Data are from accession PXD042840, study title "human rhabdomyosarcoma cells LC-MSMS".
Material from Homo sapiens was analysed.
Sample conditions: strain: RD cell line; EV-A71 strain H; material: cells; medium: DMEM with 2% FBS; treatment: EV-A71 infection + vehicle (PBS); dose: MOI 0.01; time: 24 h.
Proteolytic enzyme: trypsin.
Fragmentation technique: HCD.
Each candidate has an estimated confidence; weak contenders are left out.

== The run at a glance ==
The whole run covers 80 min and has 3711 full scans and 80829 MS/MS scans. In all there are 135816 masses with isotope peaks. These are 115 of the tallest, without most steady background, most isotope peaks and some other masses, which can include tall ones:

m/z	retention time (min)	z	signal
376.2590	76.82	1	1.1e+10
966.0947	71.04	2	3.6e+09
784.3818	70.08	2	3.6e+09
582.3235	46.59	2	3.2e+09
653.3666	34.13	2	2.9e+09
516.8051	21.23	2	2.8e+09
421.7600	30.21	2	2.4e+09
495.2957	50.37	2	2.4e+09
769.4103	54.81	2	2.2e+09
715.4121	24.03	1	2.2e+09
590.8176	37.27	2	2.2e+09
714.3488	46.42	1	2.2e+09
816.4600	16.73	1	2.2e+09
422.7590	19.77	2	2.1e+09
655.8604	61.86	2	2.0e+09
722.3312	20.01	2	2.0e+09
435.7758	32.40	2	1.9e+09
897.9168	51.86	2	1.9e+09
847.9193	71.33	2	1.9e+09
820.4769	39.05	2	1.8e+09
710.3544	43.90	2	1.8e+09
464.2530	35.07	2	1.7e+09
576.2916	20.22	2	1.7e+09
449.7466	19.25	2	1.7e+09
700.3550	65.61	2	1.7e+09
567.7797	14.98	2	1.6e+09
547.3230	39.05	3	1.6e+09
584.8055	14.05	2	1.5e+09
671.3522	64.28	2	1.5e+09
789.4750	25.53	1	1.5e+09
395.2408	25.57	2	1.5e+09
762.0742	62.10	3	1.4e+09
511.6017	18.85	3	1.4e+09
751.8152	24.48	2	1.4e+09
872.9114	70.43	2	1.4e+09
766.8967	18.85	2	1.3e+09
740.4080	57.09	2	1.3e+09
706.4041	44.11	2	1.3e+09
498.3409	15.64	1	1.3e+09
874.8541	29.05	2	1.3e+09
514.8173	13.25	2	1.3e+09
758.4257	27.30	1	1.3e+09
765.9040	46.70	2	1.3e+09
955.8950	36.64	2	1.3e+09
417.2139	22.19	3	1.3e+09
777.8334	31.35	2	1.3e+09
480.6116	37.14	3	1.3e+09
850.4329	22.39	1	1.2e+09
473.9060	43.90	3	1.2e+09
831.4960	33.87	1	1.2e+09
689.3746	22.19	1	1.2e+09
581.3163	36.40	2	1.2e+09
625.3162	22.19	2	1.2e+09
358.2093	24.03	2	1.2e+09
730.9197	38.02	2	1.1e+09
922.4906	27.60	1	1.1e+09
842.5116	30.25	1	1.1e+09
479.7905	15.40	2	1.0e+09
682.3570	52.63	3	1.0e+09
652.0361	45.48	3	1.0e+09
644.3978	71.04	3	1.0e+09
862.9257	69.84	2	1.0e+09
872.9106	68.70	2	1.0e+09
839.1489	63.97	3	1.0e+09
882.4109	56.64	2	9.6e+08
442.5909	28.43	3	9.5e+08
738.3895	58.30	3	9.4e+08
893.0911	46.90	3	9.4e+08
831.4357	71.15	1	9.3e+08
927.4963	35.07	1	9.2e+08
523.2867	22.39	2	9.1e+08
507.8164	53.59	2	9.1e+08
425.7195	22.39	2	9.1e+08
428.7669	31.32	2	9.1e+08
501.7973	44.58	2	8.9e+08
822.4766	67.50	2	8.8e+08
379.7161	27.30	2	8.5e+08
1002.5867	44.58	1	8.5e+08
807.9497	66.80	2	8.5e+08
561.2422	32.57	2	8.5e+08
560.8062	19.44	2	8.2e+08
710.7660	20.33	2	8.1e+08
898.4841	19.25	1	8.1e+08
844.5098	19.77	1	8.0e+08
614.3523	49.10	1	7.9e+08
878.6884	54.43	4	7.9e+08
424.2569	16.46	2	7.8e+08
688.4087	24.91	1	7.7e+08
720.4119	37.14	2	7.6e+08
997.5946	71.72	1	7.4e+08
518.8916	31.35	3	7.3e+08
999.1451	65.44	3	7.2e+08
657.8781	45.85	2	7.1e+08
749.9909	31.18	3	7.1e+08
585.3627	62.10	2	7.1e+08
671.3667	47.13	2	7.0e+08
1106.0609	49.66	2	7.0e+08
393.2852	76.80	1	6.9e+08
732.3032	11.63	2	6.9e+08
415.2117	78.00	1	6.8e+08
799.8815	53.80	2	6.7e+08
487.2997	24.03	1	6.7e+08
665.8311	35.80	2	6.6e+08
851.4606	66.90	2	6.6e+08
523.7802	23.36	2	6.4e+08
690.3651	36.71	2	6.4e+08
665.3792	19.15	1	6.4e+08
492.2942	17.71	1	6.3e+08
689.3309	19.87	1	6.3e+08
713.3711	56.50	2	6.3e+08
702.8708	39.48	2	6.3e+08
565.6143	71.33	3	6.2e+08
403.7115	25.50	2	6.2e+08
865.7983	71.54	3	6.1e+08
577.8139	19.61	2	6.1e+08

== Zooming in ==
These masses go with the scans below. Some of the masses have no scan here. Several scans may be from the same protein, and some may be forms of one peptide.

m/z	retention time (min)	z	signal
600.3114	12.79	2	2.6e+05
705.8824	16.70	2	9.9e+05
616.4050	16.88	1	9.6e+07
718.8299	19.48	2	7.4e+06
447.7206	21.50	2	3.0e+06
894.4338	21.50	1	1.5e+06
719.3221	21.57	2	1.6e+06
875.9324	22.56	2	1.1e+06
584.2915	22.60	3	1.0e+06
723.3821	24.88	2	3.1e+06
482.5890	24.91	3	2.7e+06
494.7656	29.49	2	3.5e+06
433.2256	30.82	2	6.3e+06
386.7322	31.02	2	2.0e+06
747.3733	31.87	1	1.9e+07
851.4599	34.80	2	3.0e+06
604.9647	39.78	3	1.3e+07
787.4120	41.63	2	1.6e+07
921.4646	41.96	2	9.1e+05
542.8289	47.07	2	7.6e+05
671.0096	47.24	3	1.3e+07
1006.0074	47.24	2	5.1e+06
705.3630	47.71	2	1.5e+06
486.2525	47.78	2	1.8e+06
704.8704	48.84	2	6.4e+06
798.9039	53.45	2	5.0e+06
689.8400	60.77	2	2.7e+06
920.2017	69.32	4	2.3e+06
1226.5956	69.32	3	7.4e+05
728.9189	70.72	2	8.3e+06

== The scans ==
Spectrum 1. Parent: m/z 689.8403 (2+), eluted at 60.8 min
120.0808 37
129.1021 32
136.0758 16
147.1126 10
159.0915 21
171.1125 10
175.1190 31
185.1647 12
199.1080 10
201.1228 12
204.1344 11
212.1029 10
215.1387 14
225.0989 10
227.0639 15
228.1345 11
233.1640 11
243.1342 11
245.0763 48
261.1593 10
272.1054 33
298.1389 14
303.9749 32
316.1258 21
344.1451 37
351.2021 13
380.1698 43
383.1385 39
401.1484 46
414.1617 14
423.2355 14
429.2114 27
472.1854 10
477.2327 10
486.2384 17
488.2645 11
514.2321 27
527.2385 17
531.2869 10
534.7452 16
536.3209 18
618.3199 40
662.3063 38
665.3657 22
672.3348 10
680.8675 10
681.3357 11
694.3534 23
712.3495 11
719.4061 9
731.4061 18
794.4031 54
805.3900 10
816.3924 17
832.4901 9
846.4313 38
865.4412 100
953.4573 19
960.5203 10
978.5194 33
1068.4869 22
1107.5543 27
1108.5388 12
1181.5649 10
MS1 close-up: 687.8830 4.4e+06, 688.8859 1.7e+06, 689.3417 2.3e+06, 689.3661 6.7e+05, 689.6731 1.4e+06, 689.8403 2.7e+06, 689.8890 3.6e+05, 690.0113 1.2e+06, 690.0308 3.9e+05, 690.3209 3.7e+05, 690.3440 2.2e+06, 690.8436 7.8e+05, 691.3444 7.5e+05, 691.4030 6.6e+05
Potential peptides:
* C[Pyro-carbamidomethyl]KEIAEELFTR [moderate]
Source protein: AMP deaminase 2 (AMPD2, Q01433), if the peptide is right
Peak identities: y(1) = 175.1190, y(3) = 423.2355, y(4) = 536.3209, y(5) = 665.3657, y(6) = 794.4031, y(7) = 865.4412, y(8) = 978.5194, y(9) = 1107.5543, b(2) = 272.1054, b(3) = 401.1484, b(4) = 514.2321, y(8)-H2O = 960.5203, b(3)-H2O = 383.1385, a(4) = 486.2384, imm. F = 120.0808

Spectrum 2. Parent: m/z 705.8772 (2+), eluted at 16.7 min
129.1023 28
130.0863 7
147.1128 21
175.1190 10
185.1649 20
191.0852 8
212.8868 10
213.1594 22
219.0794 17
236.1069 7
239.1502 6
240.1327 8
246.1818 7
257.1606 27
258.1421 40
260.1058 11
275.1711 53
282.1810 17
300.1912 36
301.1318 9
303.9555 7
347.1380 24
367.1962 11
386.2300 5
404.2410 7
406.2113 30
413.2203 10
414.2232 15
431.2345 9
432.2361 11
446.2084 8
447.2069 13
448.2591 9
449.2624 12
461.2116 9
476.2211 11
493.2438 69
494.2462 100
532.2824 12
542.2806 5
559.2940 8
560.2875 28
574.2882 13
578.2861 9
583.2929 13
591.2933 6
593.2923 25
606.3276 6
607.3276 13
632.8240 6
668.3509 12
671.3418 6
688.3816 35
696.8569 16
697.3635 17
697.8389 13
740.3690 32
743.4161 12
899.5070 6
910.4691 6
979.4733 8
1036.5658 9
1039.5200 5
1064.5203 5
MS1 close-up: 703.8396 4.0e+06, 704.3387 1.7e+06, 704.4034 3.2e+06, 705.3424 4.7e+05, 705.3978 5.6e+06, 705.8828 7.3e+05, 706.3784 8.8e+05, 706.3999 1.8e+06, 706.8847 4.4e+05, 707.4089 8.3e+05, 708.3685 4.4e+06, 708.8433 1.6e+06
Potential peptides:
* TSSVHRPPAMTVK [strong]
Source protein: DNA polymerase delta subunit 3 (POLD3, Q15054)
Peak identities: y(1) = 147.1128, y(2) = 246.1818, y(7) = 743.4161, y(8) = 899.5070, y(9) = 1036.5658, b(6) = 668.3509, b(10) = 1064.5203, b(11)++ = 583.2929, b(12)++ = 632.8240, y(1)-H2O = 129.1023, y(1)-NH3 = 130.0863, y(5)-NH3 = 532.2824, b(11)-H2O++ = 574.2882, precursor-NH3++ = 697.3635

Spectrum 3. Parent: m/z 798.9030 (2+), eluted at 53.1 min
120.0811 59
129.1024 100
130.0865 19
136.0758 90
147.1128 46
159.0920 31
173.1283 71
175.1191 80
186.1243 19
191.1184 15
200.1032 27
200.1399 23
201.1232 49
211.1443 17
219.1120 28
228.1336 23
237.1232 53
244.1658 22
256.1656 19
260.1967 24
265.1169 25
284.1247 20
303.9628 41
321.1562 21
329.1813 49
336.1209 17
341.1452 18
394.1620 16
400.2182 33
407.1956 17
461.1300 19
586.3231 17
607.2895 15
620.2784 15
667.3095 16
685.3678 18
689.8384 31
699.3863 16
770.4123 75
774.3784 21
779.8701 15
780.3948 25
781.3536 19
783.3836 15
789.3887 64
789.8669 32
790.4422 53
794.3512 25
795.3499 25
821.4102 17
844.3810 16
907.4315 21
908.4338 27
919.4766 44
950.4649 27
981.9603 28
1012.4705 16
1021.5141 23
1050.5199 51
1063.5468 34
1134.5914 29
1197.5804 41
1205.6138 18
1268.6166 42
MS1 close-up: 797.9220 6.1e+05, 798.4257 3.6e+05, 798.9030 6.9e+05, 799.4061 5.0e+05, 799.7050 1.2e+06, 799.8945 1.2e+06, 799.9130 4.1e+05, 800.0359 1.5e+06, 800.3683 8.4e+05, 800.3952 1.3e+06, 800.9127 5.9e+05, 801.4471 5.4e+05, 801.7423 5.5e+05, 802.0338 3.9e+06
Potential peptides:
* TVQAFMEGSASEVLK [very strong]
Source protein: Spermatogenesis-associated serine-rich protein 2 (SPATS2, Q86XZ4)
Peak identities: y(1) = 147.1128, y(2) = 260.1967, y(9) = 919.4766, y(10) = 1050.5199, y(11) = 1197.5804, y(12) = 1268.6166, b(2) = 201.1232, b(3) = 329.1813, b(4) = 400.2182, y(1)-H2O = 129.1024, y(1)-NH3 = 130.0865, y(13)-H2O++ = 689.8384, a(2) = 173.1283, imm. F = 120.0811

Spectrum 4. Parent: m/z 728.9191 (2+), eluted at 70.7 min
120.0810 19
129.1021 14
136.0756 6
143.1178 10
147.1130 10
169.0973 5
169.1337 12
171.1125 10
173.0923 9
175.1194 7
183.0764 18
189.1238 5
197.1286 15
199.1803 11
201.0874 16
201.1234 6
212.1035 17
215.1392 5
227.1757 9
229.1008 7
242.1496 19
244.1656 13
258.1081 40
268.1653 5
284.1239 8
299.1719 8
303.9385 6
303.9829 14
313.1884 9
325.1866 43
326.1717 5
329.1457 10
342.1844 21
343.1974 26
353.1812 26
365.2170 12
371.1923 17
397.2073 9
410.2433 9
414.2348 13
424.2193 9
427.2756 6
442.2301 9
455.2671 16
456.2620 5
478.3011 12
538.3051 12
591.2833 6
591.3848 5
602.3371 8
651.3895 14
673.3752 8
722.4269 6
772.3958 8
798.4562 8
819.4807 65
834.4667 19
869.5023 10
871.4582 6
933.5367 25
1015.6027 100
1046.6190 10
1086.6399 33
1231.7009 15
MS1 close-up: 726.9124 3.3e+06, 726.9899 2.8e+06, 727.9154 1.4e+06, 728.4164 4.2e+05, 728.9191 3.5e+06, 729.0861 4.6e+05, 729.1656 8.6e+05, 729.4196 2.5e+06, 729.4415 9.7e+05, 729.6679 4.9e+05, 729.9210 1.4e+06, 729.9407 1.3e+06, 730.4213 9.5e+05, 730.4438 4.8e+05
Potential peptides:
* EAGLAPVPMIIFAK [very strong]
Source protein: Uroporphyrinogen decarboxylase (UROD, P06132)
Peak identities: y(1) = 147.1130, y(3) = 365.2170, y(4) = 478.3011, y(5) = 591.3848, y(6) = 722.4269, y(7) = 819.4807, y(7)++ = 410.2433, y(9) = 1015.6027, y(10) = 1086.6399, b(2) = 201.0874, b(3) = 258.1081, b(4) = 371.1923, b(5) = 442.2301, y(1)-H2O = 129.1021, y(2)-NH3 = 201.1234, b(2)-H2O = 183.0764, b(4)-H2O = 353.1812, b(5)-H2O = 424.2193, a(2) = 173.0923, a(4) = 343.1974, a(5) = 414.2348, int(GL-CO) = 143.1178, int(AP) = 169.0973, int(PV-CO) = 169.1337, int(GL) = 171.1125, int(PV) = 197.1286, int(PM) = 229.1008, int(AGL) = 242.1496, int(APV) = 268.1653, int(AGLA) = 313.1884, int(PMI) = 342.1844, int(PMII) = 455.2671, int(PVPMI) = 538.3051, int(PMIIF) = 602.3371, int(PVPMII) = 651.3895, int(PMIIFA) = 673.3752, imm. F = 120.0810
Likely co-fragmented peptide: LIGQIVSSITASLR/2 at m/z 729.44, with y(1) = 175.1194, b(2) = 227.1757, y(8) = 834.4667, y(9) = 933.5367, y(10) = 1046.6190, y(12) = 1231.7009

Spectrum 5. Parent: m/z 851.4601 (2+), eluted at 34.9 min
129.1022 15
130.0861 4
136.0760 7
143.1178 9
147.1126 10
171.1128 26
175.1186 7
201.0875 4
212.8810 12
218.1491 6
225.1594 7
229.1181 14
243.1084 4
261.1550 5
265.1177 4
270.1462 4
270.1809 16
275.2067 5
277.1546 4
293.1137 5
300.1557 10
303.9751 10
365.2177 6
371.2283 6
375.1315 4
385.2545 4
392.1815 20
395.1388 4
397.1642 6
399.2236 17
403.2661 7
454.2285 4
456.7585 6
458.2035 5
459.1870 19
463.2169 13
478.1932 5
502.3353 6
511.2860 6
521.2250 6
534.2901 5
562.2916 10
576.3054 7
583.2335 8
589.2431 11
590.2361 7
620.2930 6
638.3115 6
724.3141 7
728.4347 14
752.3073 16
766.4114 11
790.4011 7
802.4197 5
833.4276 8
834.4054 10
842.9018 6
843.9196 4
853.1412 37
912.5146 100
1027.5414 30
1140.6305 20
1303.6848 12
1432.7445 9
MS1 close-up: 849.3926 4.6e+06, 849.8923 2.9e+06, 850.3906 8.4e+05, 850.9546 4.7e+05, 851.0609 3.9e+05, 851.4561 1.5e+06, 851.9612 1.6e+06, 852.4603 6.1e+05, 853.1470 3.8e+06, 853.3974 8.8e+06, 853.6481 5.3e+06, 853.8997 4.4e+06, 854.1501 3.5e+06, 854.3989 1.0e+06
Potential peptides:
* VAVEYLDPSPEVQKK [very strong]
Source protein: Mitotic checkpoint protein BUB3 (BUB3, O43684)
Peak identities: y(1) = 147.1126, y(2) = 275.2067, y(3) = 403.2661, y(4) = 502.3353, y(6) = 728.4347, y(8) = 912.5146, y(8)++ = 456.7585, y(9) = 1027.5414, y(10) = 1140.6305, y(11) = 1303.6848, y(12) = 1432.7445, y(13)++ = 766.4114, b(2) = 171.1128, b(3) = 270.1809, b(4) = 399.2236, b(5) = 562.2916, b(7) = 790.4011, y(1)-H2O = 129.1022, y(1)-NH3 = 130.0861, y(3)-H2O = 385.2545, a(2) = 143.1178, a(4) = 371.2283, a(5) = 534.2901, int(VE) = 229.1181, int(EY-CO) = 265.1177, int(YL) = 277.1546, int(EY) = 293.1137, int(AVE) = 300.1557, int(VEY) = 392.1815, int(PEVQ) = 454.2285, int(AVEY) = 463.2169, int(EYLD) = 521.2250, int(PSPEVQ) = 638.3115, imm. Y = 136.0760

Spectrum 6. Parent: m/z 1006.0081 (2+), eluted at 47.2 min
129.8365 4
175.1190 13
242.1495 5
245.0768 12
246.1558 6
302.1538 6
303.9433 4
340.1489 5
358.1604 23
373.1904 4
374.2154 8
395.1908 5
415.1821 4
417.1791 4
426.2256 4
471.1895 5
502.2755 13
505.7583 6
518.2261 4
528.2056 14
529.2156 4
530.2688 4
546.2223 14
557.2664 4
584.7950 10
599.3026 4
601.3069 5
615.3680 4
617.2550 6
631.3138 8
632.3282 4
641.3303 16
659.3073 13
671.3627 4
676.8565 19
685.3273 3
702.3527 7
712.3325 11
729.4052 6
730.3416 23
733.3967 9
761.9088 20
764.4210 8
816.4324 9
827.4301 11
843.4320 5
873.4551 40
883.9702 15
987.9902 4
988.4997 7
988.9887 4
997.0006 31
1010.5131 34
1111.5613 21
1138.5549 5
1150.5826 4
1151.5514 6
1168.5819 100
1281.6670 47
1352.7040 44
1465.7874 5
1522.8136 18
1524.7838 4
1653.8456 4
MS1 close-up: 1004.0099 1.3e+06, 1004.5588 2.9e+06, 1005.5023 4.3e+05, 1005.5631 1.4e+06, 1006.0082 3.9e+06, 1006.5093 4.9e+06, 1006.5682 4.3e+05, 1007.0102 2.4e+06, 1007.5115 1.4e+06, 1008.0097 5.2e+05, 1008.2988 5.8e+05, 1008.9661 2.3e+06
Potential peptides:
* EDLMGLAIGTHGSNIQQAR [very strong]
Source protein: RNA-binding protein FXR1 (FXR1, P51114)
Peak identities: y(1) = 175.1190, y(2) = 246.1558, y(3) = 374.2154, y(4) = 502.2755, y(6) = 729.4052, y(7) = 816.4324, y(8) = 873.4551, y(9) = 1010.5131, y(9)++ = 505.7583, y(10) = 1111.5613, y(11) = 1168.5819, y(11)++ = 584.7950, y(12) = 1281.6670, y(12)++ = 641.3303, y(13) = 1352.7040, y(13)++ = 676.8565, y(14) = 1465.7874, y(14)++ = 733.3967, y(15) = 1522.8136, y(15)++ = 761.9088, y(16) = 1653.8456, y(16)++ = 827.4301, y(17)++ = 883.9702, b(2) = 245.0768, b(3) = 358.1604, b(5) = 546.2223, b(6) = 659.3073, b(7) = 730.3416, b(8) = 843.4320, b(11) = 1138.5549, y(11)-H2O = 1150.5826, y(11)-NH3 = 1151.5514, y(12)-H2O++ = 632.3282, b(3)-H2O = 340.1489, b(4)-H2O = 471.1895, b(7)-H2O = 712.3325, a(5) = 518.2261, a(6) = 631.3138, a(7) = 702.3527, precursor-H2O++ = 997.0006, int(IQ) = 242.1495, int(LMG) = 302.1538, int(MGLA) = 373.1904, int(DLMG) = 417.1791

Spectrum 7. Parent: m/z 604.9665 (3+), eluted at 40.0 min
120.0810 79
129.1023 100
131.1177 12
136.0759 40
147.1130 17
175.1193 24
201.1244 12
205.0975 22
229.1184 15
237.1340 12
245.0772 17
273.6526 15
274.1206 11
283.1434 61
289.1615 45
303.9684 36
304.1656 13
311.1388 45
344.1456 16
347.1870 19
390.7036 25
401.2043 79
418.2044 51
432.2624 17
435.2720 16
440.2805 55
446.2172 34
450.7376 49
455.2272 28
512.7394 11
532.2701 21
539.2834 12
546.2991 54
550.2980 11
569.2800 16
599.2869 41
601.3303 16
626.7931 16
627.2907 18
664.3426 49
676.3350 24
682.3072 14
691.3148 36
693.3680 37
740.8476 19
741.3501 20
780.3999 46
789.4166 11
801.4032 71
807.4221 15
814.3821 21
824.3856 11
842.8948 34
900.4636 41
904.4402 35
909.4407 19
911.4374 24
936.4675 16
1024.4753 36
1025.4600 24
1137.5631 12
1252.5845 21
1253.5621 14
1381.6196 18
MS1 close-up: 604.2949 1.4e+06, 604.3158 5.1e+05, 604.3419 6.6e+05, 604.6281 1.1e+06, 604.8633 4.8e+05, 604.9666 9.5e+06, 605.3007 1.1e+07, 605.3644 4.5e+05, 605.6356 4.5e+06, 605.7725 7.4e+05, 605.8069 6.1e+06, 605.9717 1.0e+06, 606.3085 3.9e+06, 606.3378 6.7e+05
Potential peptides:
* ELRRQN[Ammonia-loss]EDIEPTSSR [very weak]
* ELRRQ[Ammonia-loss]NEDIEPTSSR [very weak]
Source protein: WD repeat-containing protein 70 (WDR70, Q9NW82), if the peptide is right
Peak identities (best match): y(1) = 175.1193, y(6) = 676.3350, y(7) = 789.4166, y(8) = 904.4402, b(6) = 780.3999, b(6)++ = 390.7036, b(7) = 909.4407, b(7)++ = 455.2272, b(8) = 1024.4753, b(8)++ = 512.7394, b(9) = 1137.5631, b(9)++ = 569.2800, b(7)-H2O++ = 446.2172, precursor-NH3+++ = 599.2869

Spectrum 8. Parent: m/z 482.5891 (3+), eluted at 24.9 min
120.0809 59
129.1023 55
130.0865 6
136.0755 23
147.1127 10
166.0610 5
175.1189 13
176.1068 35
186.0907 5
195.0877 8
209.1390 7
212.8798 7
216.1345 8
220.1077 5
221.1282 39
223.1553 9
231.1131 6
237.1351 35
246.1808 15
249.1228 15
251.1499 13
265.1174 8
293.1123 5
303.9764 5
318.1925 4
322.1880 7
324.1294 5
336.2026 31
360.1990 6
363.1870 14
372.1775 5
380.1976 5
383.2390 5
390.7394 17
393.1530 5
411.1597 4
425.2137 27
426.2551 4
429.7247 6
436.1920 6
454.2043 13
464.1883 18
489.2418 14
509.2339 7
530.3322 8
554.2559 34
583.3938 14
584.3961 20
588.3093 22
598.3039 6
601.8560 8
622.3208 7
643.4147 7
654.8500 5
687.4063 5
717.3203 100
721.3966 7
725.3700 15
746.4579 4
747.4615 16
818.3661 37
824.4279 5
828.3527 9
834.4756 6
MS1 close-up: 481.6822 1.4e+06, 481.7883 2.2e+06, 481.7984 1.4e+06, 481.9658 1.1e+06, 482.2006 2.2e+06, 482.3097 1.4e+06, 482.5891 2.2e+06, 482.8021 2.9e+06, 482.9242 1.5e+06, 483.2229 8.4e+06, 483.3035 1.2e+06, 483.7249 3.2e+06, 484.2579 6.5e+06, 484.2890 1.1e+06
Potential peptides:
* HLEEIVHVEQGR [very strong]
Source protein: AMP deaminase 2 (AMPD2, Q01433)
Peak identities: y(1) = 175.1189, y(3) = 360.1990, y(4) = 489.2418, y(5) = 588.3093, y(6) = 725.3700, y(6)++ = 363.1870, y(7) = 824.4279, y(10)++ = 598.3039, y(11)++ = 654.8500, b(2) = 251.1499, b(3) = 380.1976, b(4) = 509.2339, b(5) = 622.3208, b(6) = 721.3966, b(7)++ = 429.7247, a(2) = 223.1553

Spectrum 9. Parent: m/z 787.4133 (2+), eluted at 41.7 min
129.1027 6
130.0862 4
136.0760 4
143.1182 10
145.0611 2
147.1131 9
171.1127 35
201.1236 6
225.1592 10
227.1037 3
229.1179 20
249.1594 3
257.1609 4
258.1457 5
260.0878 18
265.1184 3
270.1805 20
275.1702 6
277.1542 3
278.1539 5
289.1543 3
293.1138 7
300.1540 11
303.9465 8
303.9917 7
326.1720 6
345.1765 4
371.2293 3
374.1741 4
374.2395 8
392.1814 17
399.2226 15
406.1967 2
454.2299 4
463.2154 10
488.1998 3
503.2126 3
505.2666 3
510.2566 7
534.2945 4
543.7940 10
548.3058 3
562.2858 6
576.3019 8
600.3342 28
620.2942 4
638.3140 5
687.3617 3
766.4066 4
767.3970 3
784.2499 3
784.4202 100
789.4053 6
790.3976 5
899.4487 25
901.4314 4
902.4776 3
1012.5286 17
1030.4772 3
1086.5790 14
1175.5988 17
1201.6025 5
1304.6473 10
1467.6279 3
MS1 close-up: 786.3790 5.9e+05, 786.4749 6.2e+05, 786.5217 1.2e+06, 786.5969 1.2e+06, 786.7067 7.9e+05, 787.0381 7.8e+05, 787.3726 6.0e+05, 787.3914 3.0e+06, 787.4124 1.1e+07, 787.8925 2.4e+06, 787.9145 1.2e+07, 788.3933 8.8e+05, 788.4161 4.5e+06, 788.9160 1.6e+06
Relative to scan 5, the neutral mass is about 128.09 Da lighter. The peaks in common include that scan's b(2), b(3), b(4), b(5), b(7) and y(1). Shifted by that mass: that scan's y(3) to 275.1702 (y(2) here), y(4) to 374.2395 (y(3) here), y(6) to 600.3342 (y(5) here), y(8) to 784.4202 (y(7) here), y(9) to 899.4487 (y(8) here).
Potential peptides:
* VAVEYLDPSPEVQK [very strong]
Source protein: Mitotic checkpoint protein BUB3 (BUB3, O43684)
Peak identities: y(1) = 147.1131, y(2) = 275.1702, y(3) = 374.2395, y(5) = 600.3342, y(6) = 687.3617, y(7) = 784.4202, y(8) = 899.4487, y(9) = 1012.5286, y(10) = 1175.5988, y(11) = 1304.6473, b(2) = 171.1127, b(3) = 270.1805, b(4) = 399.2226, b(5) = 562.2858, b(7) = 790.3976, y(1)-H2O = 129.1027, y(1)-NH3 = 130.0862, y(2)-H2O = 257.1609, y(2)-NH3 = 258.1457, y(7)-H2O = 766.4066, y(7)-NH3 = 767.3970, a(2) = 143.1182, a(4) = 371.2293, a(5) = 534.2945, int(VE-CO) = 201.1236, int(PE) = 227.1037, int(VE) = 229.1179, int(YL-CO) = 249.1594, int(EY-CO) = 265.1184, int(YL) = 277.1542, int(EY) = 293.1138, int(AVE) = 300.1540, int(LDP) = 326.1720, int(VEY) = 392.1814, int(EYL) = 406.1967, int(PEVQ) = 454.2299, int(AVEY) = 463.2154, int(VEYL) = 505.2666, int(PSPEV) = 510.2566, int(PSPEVQ) = 638.3140, imm. Y = 136.0760

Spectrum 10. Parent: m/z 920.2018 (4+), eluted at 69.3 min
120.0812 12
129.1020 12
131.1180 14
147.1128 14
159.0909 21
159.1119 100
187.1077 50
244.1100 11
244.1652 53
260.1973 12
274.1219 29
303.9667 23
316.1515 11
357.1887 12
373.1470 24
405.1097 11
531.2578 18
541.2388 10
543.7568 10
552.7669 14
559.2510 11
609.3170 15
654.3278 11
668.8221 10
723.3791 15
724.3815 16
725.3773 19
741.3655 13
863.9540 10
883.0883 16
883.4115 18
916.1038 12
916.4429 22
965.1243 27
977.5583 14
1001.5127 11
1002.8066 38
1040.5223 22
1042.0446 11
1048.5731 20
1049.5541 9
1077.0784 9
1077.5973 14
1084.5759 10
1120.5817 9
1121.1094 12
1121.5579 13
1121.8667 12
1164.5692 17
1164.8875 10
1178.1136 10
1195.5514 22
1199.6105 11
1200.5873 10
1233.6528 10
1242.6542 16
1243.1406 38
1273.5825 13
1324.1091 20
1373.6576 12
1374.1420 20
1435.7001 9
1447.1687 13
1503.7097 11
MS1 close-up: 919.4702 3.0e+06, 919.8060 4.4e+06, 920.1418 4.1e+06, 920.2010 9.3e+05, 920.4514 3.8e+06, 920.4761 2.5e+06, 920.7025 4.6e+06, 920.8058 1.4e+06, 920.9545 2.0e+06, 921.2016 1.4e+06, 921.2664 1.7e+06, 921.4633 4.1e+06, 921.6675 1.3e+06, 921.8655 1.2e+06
Potential peptides:
* SVEGWILFVTGVHEEATEEDIHDKFAEYGEIK [very strong]
Source protein: RNA-binding protein 8A (RBM8A, Q9Y5S9)
Peak identities: y(1) = 147.1128, y(2) = 260.1973, y(5) = 609.3170, y(9) = 1084.5759, y(10) = 1199.6105, y(11)++ = 668.8221, y(12)++ = 725.3773, y(20)++ = 1195.5514, y(22)++ = 1273.5825, y(23)++ = 1324.1091, y(23)+++ = 883.0883, y(24)++ = 1373.6576, y(24)+++ = 916.1038, y(25)++ = 1447.1687, y(25)+++ = 965.1243, y(26)++ = 1503.7097, y(26)+++ = 1002.8066, y(27)+++ = 1040.5223, y(29)+++ = 1121.5579, y(30)+++ = 1164.5692, b(2) = 187.1077, b(3) = 316.1515, b(5) = 559.2510, y(1)-H2O = 129.1020, b(5)-H2O = 541.2388, b(6)-H2O = 654.3278, a(2) = 159.1119, a(5) = 531.2578, int(GW) = 244.1100, imm. F = 120.0812, imm. W = 159.0909, y(24)+++ isotope = 916.4429

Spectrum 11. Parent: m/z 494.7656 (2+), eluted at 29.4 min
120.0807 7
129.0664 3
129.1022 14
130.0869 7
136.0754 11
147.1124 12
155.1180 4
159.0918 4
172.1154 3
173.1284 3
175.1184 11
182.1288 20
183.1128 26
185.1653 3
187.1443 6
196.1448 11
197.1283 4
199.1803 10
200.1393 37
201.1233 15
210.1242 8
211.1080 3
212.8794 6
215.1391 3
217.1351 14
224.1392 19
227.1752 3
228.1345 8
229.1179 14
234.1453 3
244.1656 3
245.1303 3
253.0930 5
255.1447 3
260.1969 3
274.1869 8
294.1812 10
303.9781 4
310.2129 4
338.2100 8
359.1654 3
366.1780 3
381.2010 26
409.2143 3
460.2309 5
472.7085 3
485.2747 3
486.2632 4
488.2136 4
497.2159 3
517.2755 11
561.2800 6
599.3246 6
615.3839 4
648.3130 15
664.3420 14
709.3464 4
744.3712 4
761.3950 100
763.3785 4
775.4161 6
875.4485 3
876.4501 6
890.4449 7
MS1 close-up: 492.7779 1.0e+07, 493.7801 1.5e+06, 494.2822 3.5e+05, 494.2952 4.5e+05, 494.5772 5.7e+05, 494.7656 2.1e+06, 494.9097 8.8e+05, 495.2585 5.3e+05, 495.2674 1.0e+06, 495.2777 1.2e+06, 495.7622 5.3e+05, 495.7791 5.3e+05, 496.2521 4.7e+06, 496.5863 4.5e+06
Potential peptides:
* QVPFNEVR [very strong]
Source protein: RNA-binding protein FXR1 (FXR1, P51114)
Peak identities: y(1) = 175.1184, y(2) = 274.1869, y(4) = 517.2755, y(5) = 664.3420, y(6) = 761.3950, y(6)++ = 381.2010, b(2) = 228.1345, y(6)-NH3 = 744.3712, b(2)-H2O = 210.1242, b(2)-NH3 = 211.1080, a(2) = 200.1393, int(VP) = 197.1283, int(EV-CO) = 201.1233, int(PF-CO) = 217.1351, int(EV) = 229.1179, int(PF) = 245.1303, int(PFNE) = 488.2136, imm. F = 120.0807

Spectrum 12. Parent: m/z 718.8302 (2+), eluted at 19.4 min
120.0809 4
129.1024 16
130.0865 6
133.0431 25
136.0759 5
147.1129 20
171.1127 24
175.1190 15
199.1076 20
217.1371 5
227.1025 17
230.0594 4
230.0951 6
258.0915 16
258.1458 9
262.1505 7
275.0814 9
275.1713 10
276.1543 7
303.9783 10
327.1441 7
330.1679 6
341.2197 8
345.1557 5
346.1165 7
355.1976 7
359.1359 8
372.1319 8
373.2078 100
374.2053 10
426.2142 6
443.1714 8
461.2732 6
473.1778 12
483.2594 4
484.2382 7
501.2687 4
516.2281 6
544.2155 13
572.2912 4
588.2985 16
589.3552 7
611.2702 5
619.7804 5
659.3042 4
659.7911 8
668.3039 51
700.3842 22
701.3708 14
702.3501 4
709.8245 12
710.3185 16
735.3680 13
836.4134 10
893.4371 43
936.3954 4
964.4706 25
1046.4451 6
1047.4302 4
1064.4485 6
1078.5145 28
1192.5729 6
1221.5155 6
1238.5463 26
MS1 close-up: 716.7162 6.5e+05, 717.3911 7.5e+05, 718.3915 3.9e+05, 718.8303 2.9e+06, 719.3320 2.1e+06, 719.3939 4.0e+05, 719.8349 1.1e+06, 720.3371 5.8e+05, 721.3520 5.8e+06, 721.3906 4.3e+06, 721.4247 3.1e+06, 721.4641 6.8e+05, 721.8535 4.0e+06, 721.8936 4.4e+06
Potential peptides:
* TPC[Carbamidomethyl]NAGTFSQPEK [very strong]
Source protein: Mitotic checkpoint protein BUB3 (BUB3, O43684)
Peak identities: y(1) = 147.1129, y(2) = 276.1543, y(3) = 373.2078, y(4) = 501.2687, y(5) = 588.2985, y(6) = 735.3680, y(7) = 836.4134, y(8) = 893.4371, y(9) = 964.4706, y(10) = 1078.5145, y(11) = 1238.5463, y(11)++ = 619.7804, y(12)++ = 668.3039, b(2) = 199.1076, b(3) = 359.1359, b(4) = 473.1778, b(5) = 544.2155, b(9) = 936.3954, b(10) = 1064.4485, y(1)-H2O = 129.1024, y(1)-NH3 = 130.0865, y(2)-H2O = 258.1458, y(3)-H2O = 355.1976, y(4)-H2O = 483.2594, y(4)-NH3 = 484.2382, y(11)-NH3 = 1221.5155, y(11)-NH3++ = 611.2702, y(12)-H2O++ = 659.3042, y(12)-NH3++ = 659.7911, b(10)-H2O = 1046.4451, b(10)-NH3 = 1047.4302, a(2) = 171.1127, precursor-H2O++ = 709.8245, precursor-NH3++ = 710.3185, int(PE) = 227.1025, int(PC[Carbamidomethyl]-CO) = 230.0951, int(PC[Carbamidomethyl]) = 258.0915, int(C[Carbamidomethyl]N) = 275.0814, int(C[Carbamidomethyl]NA) = 346.1165, int(PC[Carbamidomethyl]N) = 372.1319, int(PC[Carbamidomethyl]NA) = 443.1714, imm. F = 120.0809, imm. C(cam) = 133.0431

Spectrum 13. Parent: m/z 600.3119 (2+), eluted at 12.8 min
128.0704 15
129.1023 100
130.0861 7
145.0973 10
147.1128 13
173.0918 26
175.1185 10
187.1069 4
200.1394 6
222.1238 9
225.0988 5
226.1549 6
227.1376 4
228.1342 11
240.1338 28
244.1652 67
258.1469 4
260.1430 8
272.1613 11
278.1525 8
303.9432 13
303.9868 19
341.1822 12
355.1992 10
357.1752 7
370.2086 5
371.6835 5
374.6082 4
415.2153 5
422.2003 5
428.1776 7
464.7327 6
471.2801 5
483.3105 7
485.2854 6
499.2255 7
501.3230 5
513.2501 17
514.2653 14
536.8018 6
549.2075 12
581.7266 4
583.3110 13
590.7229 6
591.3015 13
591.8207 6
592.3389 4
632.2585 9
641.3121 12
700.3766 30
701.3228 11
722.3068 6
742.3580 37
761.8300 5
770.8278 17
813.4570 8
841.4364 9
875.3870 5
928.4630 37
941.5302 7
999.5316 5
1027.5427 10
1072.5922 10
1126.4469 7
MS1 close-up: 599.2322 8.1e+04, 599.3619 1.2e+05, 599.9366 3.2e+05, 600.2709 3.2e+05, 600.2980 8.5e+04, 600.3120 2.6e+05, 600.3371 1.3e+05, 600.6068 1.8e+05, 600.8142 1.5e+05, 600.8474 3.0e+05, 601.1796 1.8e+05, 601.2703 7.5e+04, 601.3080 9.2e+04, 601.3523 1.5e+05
Potential peptides:
* TAVSVTQGGHSR [very strong]
Source protein: Pre-B-cell leukemia transcription factor 2 (PBX2, P40425)
Peak identities: y(1) = 175.1185, y(5) = 513.2501, y(6) = 641.3121, y(7) = 742.3580, y(7)++ = 371.6835, y(8) = 841.4364, y(9) = 928.4630, y(9)++ = 464.7327, y(10) = 1027.5427, y(10)++ = 514.2653, b(2) = 173.0918, b(3) = 272.1613, b(4)-H2O = 341.1822, a(2) = 145.0973, a(3) = 244.1652, precursor-H2O++ = 591.3015, int(AVS-H2O) = 240.1338, int(AVS) = 258.1469

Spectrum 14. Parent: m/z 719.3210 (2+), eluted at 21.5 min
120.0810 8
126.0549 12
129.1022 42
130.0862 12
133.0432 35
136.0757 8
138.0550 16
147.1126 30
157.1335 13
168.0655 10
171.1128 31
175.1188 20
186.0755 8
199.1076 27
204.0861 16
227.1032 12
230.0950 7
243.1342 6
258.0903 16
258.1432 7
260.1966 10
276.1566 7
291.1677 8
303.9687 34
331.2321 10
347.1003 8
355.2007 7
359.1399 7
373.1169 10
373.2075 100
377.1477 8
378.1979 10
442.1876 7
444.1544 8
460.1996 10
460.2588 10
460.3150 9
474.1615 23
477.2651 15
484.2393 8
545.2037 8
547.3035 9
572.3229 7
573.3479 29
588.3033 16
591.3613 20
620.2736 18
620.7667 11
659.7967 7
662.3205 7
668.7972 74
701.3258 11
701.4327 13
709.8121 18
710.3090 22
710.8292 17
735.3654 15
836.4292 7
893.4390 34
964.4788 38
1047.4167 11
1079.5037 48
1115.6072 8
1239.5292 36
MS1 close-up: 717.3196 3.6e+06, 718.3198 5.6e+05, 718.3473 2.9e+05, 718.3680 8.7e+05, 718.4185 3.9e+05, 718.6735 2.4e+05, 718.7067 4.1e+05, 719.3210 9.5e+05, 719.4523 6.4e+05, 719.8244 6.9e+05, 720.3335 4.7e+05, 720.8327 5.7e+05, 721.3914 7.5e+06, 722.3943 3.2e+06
Compared with scan 12, this peptide measures about 0.98 Da heavier. Recurring here: scan 12's y(1), y(2), y(3), y(5), y(6), y(7), y(8) and y(9). Shifted by that mass, divided by the ion's charge: that scan's b(4) to 474.1615, b(5) to 545.2037, y(10) to 1079.5037, y(11) to 1239.5292, y(11)++ to 620.2736.
Potential peptides:
* TPC[Carbamidomethyl]N[Deamidated]AGTFSQPEK [very strong]
Source protein: Mitotic checkpoint protein BUB3 (BUB3, O43684)
Peak identities: y(1) = 147.1126, y(2) = 276.1566, y(3) = 373.2075, y(5) = 588.3033, y(6) = 735.3654, y(7) = 836.4292, y(8) = 893.4390, y(9) = 964.4788, y(10) = 1079.5037, y(11) = 1239.5292, y(11)++ = 620.2736, y(12)++ = 668.7972, b(2) = 199.1076, b(3) = 359.1399, b(4) = 474.1615, b(5) = 545.2037, y(1)-H2O = 129.1022, y(1)-NH3 = 130.0862, y(2)-H2O = 258.1432, y(3)-H2O = 355.2007, y(4)-NH3 = 484.2393, y(12)-H2O++ = 659.7967, b(10)-H2O = 1047.4167, a(2) = 171.1128, precursor-H2O++ = 710.3090, int(PE) = 227.1032, int(PC[Carbamidomethyl]-CO) = 230.0950, int(PC[Carbamidomethyl]) = 258.0903, int(C[Carbamidomethyl]N[Deamidated]A) = 347.1003, int(PC[Carbamidomethyl]N[Deamidated]) = 373.1169, int(PC[Carbamidomethyl]N[Deamidated]A) = 444.1544, imm. F = 120.0810, imm. C(cam) = 133.0432

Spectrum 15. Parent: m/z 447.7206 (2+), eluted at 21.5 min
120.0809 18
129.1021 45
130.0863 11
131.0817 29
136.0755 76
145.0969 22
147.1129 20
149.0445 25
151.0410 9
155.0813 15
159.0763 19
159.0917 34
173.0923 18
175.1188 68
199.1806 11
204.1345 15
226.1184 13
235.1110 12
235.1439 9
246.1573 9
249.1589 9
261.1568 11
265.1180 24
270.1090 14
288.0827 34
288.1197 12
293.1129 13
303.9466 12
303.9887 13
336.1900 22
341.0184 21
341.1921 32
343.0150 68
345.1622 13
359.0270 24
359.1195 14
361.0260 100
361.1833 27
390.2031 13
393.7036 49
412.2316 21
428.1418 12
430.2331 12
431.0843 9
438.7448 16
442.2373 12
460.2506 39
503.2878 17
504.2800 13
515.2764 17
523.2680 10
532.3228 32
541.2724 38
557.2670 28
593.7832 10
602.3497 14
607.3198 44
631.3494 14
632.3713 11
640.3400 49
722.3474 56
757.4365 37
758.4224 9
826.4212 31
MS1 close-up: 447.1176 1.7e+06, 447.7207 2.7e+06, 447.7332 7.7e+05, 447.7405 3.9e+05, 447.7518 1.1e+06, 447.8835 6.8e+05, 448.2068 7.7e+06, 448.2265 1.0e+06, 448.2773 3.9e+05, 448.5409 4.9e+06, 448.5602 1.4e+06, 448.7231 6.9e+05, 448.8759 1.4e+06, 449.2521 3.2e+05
Potential peptides:
* ATDFVADR [very strong]
Source protein: Isocitrate dehydrogenase [NADP], mitochondrial (IDH2, P48735)
Peak identities: y(1) = 175.1188, y(3) = 361.1833, y(4) = 460.2506, y(5) = 607.3198, y(6) = 722.3474, b(2) = 173.0923, b(3) = 288.1197, y(4)-H2O = 442.2373, b(2)-H2O = 155.0813, b(3)-H2O = 270.1090, a(2) = 145.0969, imm. F = 120.0809

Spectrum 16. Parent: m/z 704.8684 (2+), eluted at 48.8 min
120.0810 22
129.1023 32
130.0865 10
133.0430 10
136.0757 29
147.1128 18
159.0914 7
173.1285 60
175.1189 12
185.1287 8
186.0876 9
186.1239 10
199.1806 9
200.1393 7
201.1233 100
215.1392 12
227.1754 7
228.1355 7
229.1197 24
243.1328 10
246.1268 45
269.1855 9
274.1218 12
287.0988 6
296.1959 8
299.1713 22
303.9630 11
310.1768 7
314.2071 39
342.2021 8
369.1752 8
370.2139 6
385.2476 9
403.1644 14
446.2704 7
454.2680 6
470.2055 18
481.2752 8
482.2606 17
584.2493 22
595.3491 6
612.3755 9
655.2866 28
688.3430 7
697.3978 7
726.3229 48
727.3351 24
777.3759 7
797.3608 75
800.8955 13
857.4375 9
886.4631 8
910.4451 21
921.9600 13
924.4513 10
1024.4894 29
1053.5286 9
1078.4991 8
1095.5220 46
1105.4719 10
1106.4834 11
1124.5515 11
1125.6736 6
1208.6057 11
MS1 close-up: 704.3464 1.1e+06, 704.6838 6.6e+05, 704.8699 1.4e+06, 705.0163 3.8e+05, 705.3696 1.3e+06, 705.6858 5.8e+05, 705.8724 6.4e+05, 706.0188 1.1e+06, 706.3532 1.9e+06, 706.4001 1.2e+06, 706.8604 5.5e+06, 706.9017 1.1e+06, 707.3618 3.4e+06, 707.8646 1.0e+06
Potential peptides:
* SLIANLAAANC[Carbamidomethyl]YK [very strong]
Source protein: Adenosine kinase (ADK, P55263)
Peak identities: y(1) = 147.1128, y(2) = 310.1768, y(3) = 470.2055, y(4) = 584.2493, y(5) = 655.2866, y(6) = 726.3229, y(7) = 797.3608, y(8) = 910.4451, y(9) = 1024.4894, y(10) = 1095.5220, y(11) = 1208.6057, b(2) = 201.1233, b(3) = 314.2071, b(4) = 385.2476, b(6) = 612.3755, y(1)-H2O = 129.1023, y(1)-NH3 = 130.0865, y(10)-NH3 = 1078.4991, b(3)-H2O = 296.1959, b(5)-H2O = 481.2752, b(5)-NH3 = 482.2606, b(6)-NH3 = 595.3491, a(2) = 173.1285, int(IA) = 185.1287, int(AN) = 186.0876, int(LI-CO) = 199.1806, int(NL-CO) = 200.1393, int(LI) = 227.1754, int(NL) = 228.1355, int(IAN) = 299.1713, imm. C(cam) = 133.0430, imm. Y = 136.0757

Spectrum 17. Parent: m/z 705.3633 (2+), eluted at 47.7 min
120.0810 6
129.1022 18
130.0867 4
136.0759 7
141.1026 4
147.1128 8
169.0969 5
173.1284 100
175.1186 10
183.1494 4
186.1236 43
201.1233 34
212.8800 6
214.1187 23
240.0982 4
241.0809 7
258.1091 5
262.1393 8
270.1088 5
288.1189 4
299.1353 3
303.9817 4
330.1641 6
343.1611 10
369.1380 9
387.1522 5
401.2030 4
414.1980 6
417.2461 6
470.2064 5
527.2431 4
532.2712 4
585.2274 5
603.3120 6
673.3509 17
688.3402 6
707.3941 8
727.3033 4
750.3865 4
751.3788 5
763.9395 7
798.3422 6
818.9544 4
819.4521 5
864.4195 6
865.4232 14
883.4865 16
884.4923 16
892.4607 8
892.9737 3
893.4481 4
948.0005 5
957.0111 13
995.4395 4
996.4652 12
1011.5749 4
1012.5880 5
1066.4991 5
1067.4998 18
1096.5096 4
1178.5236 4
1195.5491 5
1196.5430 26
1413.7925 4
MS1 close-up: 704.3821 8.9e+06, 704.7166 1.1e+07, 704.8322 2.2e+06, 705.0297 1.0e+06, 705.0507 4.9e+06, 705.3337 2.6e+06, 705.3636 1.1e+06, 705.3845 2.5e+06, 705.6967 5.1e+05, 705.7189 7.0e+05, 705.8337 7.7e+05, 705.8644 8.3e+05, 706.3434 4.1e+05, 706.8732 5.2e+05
Compared with scan 16, the neutral mass is about 0.99 Da heavier. Shared peaks include that scan's b(2), y(1) and y(3). Moved by the same mass: scan 16's y(4) to 585.2274, y(6) to 727.3033, y(7) to 798.3422, y(10) to 1096.5096.
Potential peptides:
* SLIANLAAAN[Deamidated]C[Carbamidomethyl]YK [moderate]
Source protein: Adenosine kinase (ADK, P55263), if the peptide is right
Peak identities: y(1) = 147.1128, y(3) = 470.2064, y(4) = 585.2274, y(6) = 727.3033, y(7) = 798.3422, y(10) = 1096.5096, b(2) = 201.1233, y(1)-H2O = 129.1022, y(1)-NH3 = 130.0867, a(2) = 173.1284, int(AAA) = 214.1187, int(AAN[Deamidated]) = 258.1091, imm. Y = 136.0759

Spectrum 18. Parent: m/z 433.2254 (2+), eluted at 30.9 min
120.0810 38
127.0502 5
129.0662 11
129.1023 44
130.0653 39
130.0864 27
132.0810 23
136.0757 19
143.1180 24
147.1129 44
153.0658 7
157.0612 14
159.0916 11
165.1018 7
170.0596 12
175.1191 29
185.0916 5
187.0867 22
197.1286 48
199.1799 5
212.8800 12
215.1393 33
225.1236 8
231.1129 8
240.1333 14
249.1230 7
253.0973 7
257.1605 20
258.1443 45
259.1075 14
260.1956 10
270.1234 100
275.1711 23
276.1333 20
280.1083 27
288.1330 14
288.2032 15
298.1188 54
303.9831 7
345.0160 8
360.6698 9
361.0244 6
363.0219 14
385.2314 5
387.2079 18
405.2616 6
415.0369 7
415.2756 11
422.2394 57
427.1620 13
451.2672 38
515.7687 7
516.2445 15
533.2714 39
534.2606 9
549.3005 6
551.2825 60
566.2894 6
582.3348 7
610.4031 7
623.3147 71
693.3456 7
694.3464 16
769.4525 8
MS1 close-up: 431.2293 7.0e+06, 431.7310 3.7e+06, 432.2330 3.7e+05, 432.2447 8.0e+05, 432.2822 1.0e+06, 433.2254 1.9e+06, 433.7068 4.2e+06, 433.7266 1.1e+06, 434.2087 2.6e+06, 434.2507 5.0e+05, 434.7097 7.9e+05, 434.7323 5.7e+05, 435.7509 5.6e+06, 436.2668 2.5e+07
Potential peptides:
* EIGDYIR [moderate]
* KEGEKM[Oxidation]K [very weak]
Peak identities (best match): y(1) = 175.1191, y(2) = 288.2032, y(3) = 451.2672, y(4) = 566.2894, y(5) = 623.3147, b(2)-H2O = 225.1236, a(2) = 215.1393, imm. Y = 136.0757

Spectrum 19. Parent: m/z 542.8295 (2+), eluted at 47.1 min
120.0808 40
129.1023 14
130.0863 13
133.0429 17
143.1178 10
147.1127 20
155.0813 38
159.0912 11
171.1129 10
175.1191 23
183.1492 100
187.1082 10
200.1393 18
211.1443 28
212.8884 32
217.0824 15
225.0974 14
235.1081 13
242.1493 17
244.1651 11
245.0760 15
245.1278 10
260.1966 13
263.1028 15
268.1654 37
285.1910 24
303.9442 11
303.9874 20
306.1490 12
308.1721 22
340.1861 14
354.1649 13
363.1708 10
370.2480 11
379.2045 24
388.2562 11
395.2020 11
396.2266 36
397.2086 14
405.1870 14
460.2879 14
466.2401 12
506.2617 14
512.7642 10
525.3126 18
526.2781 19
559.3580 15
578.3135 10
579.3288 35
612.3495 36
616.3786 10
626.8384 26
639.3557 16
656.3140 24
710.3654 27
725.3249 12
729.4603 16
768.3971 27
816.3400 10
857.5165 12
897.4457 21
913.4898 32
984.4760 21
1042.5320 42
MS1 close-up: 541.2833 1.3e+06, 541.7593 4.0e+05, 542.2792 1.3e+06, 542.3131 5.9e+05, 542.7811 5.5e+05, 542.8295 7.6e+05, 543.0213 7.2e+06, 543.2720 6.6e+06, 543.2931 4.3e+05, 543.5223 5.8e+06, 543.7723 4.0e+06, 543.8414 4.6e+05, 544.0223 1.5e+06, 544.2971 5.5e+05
Potential peptides:
* LQNILSQLR [weak]
Source protein: Chromodomain-helicase-DNA-binding protein 1-like (CHD1L, Q86WJ1), if the peptide is right
Peak identities: y(1) = 175.1191, y(5) = 616.3786, y(6) = 729.4603, b(2) = 242.1493
Likely co-fragmented peptide: VAHSFNC[Carbamidomethyl]TPIEGMLSHQLK/4 at m/z 543.02, with y(1) = 147.1127, b(2) = 171.1129, y(2) = 260.1966, b(3) = 308.1721, y(3) = 388.2562, b(4) = 395.2020, y(4) = 525.3126, y(5) = 612.3495, b(6) = 656.3140, b(7) = 816.3400, y(8) = 913.4898, y(9) = 1042.5320

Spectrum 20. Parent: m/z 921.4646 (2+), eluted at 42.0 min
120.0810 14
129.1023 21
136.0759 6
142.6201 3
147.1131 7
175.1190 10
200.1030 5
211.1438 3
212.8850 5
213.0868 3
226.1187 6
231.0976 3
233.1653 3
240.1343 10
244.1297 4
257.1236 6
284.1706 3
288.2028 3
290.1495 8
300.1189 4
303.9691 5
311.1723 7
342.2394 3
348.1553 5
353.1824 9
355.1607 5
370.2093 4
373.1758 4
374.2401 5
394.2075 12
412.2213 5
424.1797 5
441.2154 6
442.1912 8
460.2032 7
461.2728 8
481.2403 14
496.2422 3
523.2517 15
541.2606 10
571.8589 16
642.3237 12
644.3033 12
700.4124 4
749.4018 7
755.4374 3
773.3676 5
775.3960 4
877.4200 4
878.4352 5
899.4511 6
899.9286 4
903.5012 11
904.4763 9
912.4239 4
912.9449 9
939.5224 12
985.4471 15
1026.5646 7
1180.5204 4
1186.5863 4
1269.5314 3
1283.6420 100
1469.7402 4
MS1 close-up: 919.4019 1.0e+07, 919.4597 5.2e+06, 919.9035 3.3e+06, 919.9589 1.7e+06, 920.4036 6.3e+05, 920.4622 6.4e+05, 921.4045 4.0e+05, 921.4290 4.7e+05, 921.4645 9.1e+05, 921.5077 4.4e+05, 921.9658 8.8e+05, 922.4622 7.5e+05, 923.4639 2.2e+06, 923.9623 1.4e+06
Potential peptides:
* AATESVPC[Carbamidomethyl]SPSPLAGEIR [very strong]
Source protein: Uncharacterized protein C19orf47 (C19orf47, Q8N9M1)
Peak identities: y(1) = 175.1190, y(2) = 288.2028, y(7) = 755.4374, y(9) = 939.5224, y(10) = 1026.5646, y(11) = 1186.5863, y(12) = 1283.6420, y(12)++ = 642.3237, y(14) = 1469.7402, b(3) = 244.1297, b(4) = 373.1758, b(5) = 460.2032, y(17)-NH3++ = 877.4200, b(3)-H2O = 226.1187, b(4)-H2O = 355.1607, b(5)-H2O = 442.1912, b(6)-H2O = 541.2606, precursor-NH3++ = 912.9449

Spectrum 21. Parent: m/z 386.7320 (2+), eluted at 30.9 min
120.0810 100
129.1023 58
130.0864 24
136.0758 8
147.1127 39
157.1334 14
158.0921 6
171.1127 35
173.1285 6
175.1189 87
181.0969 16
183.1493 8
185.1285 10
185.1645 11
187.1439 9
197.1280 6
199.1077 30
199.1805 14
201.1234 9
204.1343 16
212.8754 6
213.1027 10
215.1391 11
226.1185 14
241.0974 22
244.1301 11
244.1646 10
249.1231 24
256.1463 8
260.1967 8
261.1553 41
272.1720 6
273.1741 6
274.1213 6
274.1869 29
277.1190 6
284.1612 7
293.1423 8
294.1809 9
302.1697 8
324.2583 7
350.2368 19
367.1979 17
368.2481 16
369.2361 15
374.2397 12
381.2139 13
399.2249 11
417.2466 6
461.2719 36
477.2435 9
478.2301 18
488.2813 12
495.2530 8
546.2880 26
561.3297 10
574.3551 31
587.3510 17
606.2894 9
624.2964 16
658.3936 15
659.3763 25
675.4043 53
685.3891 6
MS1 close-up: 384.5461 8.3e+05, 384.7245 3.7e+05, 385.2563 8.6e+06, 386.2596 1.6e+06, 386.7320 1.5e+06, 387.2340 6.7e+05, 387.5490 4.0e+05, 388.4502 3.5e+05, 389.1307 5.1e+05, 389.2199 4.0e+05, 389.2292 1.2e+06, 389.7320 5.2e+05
Potential peptides:
* ITPSQVK [weak]
* LTPSQVK [weak]
* PVTTNLK [very weak]
Source protein: Vacuolar protein sorting-associated protein 8 homolog (VPS8, Q8N3P4) (or a close relative)
Peak identities (best match): y(1) = 147.1127, y(3) = 374.2397, y(4) = 461.2719, y(6) = 659.3763, b(2) = 215.1391, b(4) = 399.2249, y(1)-H2O = 129.1023, y(1)-NH3 = 130.0864, b(2)-H2O = 197.1280, b(3)-H2O = 294.1809, b(4)-H2O = 381.2139, a(2) = 187.1439

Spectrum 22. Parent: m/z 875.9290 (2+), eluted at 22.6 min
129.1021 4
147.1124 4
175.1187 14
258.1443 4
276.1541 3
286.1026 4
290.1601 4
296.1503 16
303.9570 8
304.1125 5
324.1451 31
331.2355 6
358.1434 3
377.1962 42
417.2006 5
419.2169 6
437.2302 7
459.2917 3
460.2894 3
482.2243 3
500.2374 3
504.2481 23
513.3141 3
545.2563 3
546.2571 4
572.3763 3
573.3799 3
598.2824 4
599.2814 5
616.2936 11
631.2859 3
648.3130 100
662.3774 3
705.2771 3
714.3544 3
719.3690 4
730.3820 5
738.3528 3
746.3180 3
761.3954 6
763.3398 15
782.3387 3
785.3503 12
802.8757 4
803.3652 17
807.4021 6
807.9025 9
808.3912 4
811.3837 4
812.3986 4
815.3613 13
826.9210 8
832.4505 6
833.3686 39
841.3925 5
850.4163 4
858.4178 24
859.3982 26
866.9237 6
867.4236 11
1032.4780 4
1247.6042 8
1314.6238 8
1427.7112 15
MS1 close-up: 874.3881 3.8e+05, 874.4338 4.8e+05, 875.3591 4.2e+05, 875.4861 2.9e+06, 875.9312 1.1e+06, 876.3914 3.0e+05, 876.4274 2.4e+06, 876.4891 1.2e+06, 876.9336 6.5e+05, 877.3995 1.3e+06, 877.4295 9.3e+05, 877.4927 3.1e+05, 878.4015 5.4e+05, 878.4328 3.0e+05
Potential peptides:
* HWIGC[Carbamidomethyl]GAHLSKPMEK [very strong]
Source protein: Small ribosomal subunit protein bS16m (MRPS16, Q9Y3D3)
Peak identities: y(1) = 147.1124, y(2) = 276.1541, y(4) = 504.2481, y(6) = 719.3690, y(7) = 832.4505, y(12) = 1314.6238, y(13) = 1427.7112, y(13)++ = 714.3544, y(14)++ = 807.4021, b(2) = 324.1451, b(3) = 437.2302, b(7) = 782.3387, b(9) = 1032.4780, b(11) = 1247.6042, b(13)++ = 738.3528, b(14)++ = 802.8757, y(1)-H2O = 129.1021, y(2)-H2O = 258.1443, b(3)-H2O = 419.2169, a(2) = 296.1503, precursor-H2O++ = 866.9237, precursor-NH3++ = 867.4236, int(PME) = 358.1434, y(14)++ isotope = 807.9025

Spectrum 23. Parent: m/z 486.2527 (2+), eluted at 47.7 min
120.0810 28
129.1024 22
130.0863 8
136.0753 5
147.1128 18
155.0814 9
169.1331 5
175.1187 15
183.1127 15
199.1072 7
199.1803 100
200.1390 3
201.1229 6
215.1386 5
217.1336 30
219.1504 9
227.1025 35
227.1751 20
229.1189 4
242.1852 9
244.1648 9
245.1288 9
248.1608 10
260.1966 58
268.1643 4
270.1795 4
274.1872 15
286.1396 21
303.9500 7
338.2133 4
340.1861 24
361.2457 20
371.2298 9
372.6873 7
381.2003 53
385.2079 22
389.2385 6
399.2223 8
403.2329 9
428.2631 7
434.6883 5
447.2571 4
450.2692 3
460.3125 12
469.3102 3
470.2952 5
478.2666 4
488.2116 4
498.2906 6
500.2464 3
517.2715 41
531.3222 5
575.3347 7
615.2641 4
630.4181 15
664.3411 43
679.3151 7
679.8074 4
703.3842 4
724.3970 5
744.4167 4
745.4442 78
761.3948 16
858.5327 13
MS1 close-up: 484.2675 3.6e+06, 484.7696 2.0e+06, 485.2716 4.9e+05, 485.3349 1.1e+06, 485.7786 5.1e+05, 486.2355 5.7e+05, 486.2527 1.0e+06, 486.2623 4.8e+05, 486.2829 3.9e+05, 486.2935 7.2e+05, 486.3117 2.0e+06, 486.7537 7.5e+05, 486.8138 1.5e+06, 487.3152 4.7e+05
Relative to scan 11, this peptide measures about 17.03 Da lighter. Shared peaks include scan 11's y(1), y(2), y(4), y(5), y(6) and y(6)++.
Potential peptides:
* [Gln->pyro-Glu]-QVPFNEVR [very strong]
Source protein: RNA-binding protein FXR1 (FXR1, P51114)
Peak identities: y(1) = 175.1187, y(2) = 274.1872, y(3) = 403.2329, y(4) = 517.2715, y(5) = 664.3411, y(6) = 761.3948, y(6)++ = 381.2003, y(4)-NH3 = 500.2464, y(6)-NH3++ = 372.6873, a(2) = 183.1127, int(PFNE) = 488.2116, imm. F = 120.0810
Likely co-fragmented peptide: LIDGIVLTK/2 at m/z 486.31, with y(1) = 147.1128, b(2) = 227.1751, y(2) = 248.1608, y(3) = 361.2457, b(4) = 399.2223, y(4) = 460.3125, y(6) = 630.4181, y(7) = 745.4442, y(8) = 858.5327

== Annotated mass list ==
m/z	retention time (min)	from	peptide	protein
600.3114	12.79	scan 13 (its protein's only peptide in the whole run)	TAVSVTQGGHSR	PBX2 (rests on one peptide)
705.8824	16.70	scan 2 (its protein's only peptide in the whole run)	TSSVHRPPAMTVK	POLD3 (rests on one peptide)
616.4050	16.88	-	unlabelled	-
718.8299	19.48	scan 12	TPC[Carbamidomethyl]NAGTFSQPEK	BUB3
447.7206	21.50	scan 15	ATDFVADR	IDH2
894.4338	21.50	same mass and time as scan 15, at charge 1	ATDFVADR	IDH2
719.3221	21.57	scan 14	TPC[Carbamidomethyl]N[Deamidated]AGTFSQPEK	BUB3
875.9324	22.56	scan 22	HWIGC[Carbamidomethyl]GAHLSKPMEK	MRPS16
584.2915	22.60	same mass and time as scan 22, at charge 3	HWIGC[Carbamidomethyl]GAHLSKPMEK	MRPS16
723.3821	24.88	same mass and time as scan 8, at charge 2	HLEEIVHVEQGR	AMPD2
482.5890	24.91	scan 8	HLEEIVHVEQGR	AMPD2
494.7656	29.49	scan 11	QVPFNEVR	FXR1
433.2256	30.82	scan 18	EIGDYIR (uncertain)	-
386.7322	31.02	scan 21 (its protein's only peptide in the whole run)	ITPSQVK (I or L uncertain)	VPS8 (or a close relative) (rests on one peptide)
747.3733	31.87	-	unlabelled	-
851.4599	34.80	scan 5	VAVEYLDPSPEVQKK	BUB3
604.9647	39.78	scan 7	ELRRQN[Ammonia-loss]EDIEPTSSR (only a guess)	WDR70, if the peptide is right
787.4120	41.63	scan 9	VAVEYLDPSPEVQK	BUB3
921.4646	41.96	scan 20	AATESVPC[Carbamidomethyl]SPSPLAGEIR	C19orf47
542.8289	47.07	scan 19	LQNILSQLR (uncertain)	CHD1L, if the peptide is right
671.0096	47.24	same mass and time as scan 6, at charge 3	EDLMGLAIGTHGSNIQQAR	FXR1
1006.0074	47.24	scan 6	EDLMGLAIGTHGSNIQQAR	FXR1
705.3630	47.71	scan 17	SLIANLAAAN[Deamidated]C[Carbamidomethyl]YK (uncertain)	ADK, if the peptide is right
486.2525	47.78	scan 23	[Gln->pyro-Glu]-QVPFNEVR	FXR1
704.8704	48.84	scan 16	SLIANLAAANC[Carbamidomethyl]YK	ADK
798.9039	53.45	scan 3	TVQAFMEGSASEVLK	SPATS2
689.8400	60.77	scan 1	C[Pyro-carbamidomethyl]KEIAEELFTR (uncertain)	AMPD2, if the peptide is right
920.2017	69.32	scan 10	SVEGWILFVTGVHEEATEEDIHDKFAEYGEIK	RBM8A
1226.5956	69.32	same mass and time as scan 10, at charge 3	SVEGWILFVTGVHEEATEEDIHDKFAEYGEIK	RBM8A
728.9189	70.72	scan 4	EAGLAPVPMIIFAK	UROD

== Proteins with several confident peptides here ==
- Scans 5, 9, 12 and 14: 3 peptides of Mitotic checkpoint protein BUB3 (BUB3, O43684). These scans cover residues 127-139 and 203-217 of its 328 residues.
- Scans 6, 11 and 23: 2 peptides of RNA-binding protein FXR1 (FXR1, P51114). These scans cover residues 41-48 and 227-245 of its 621 residues.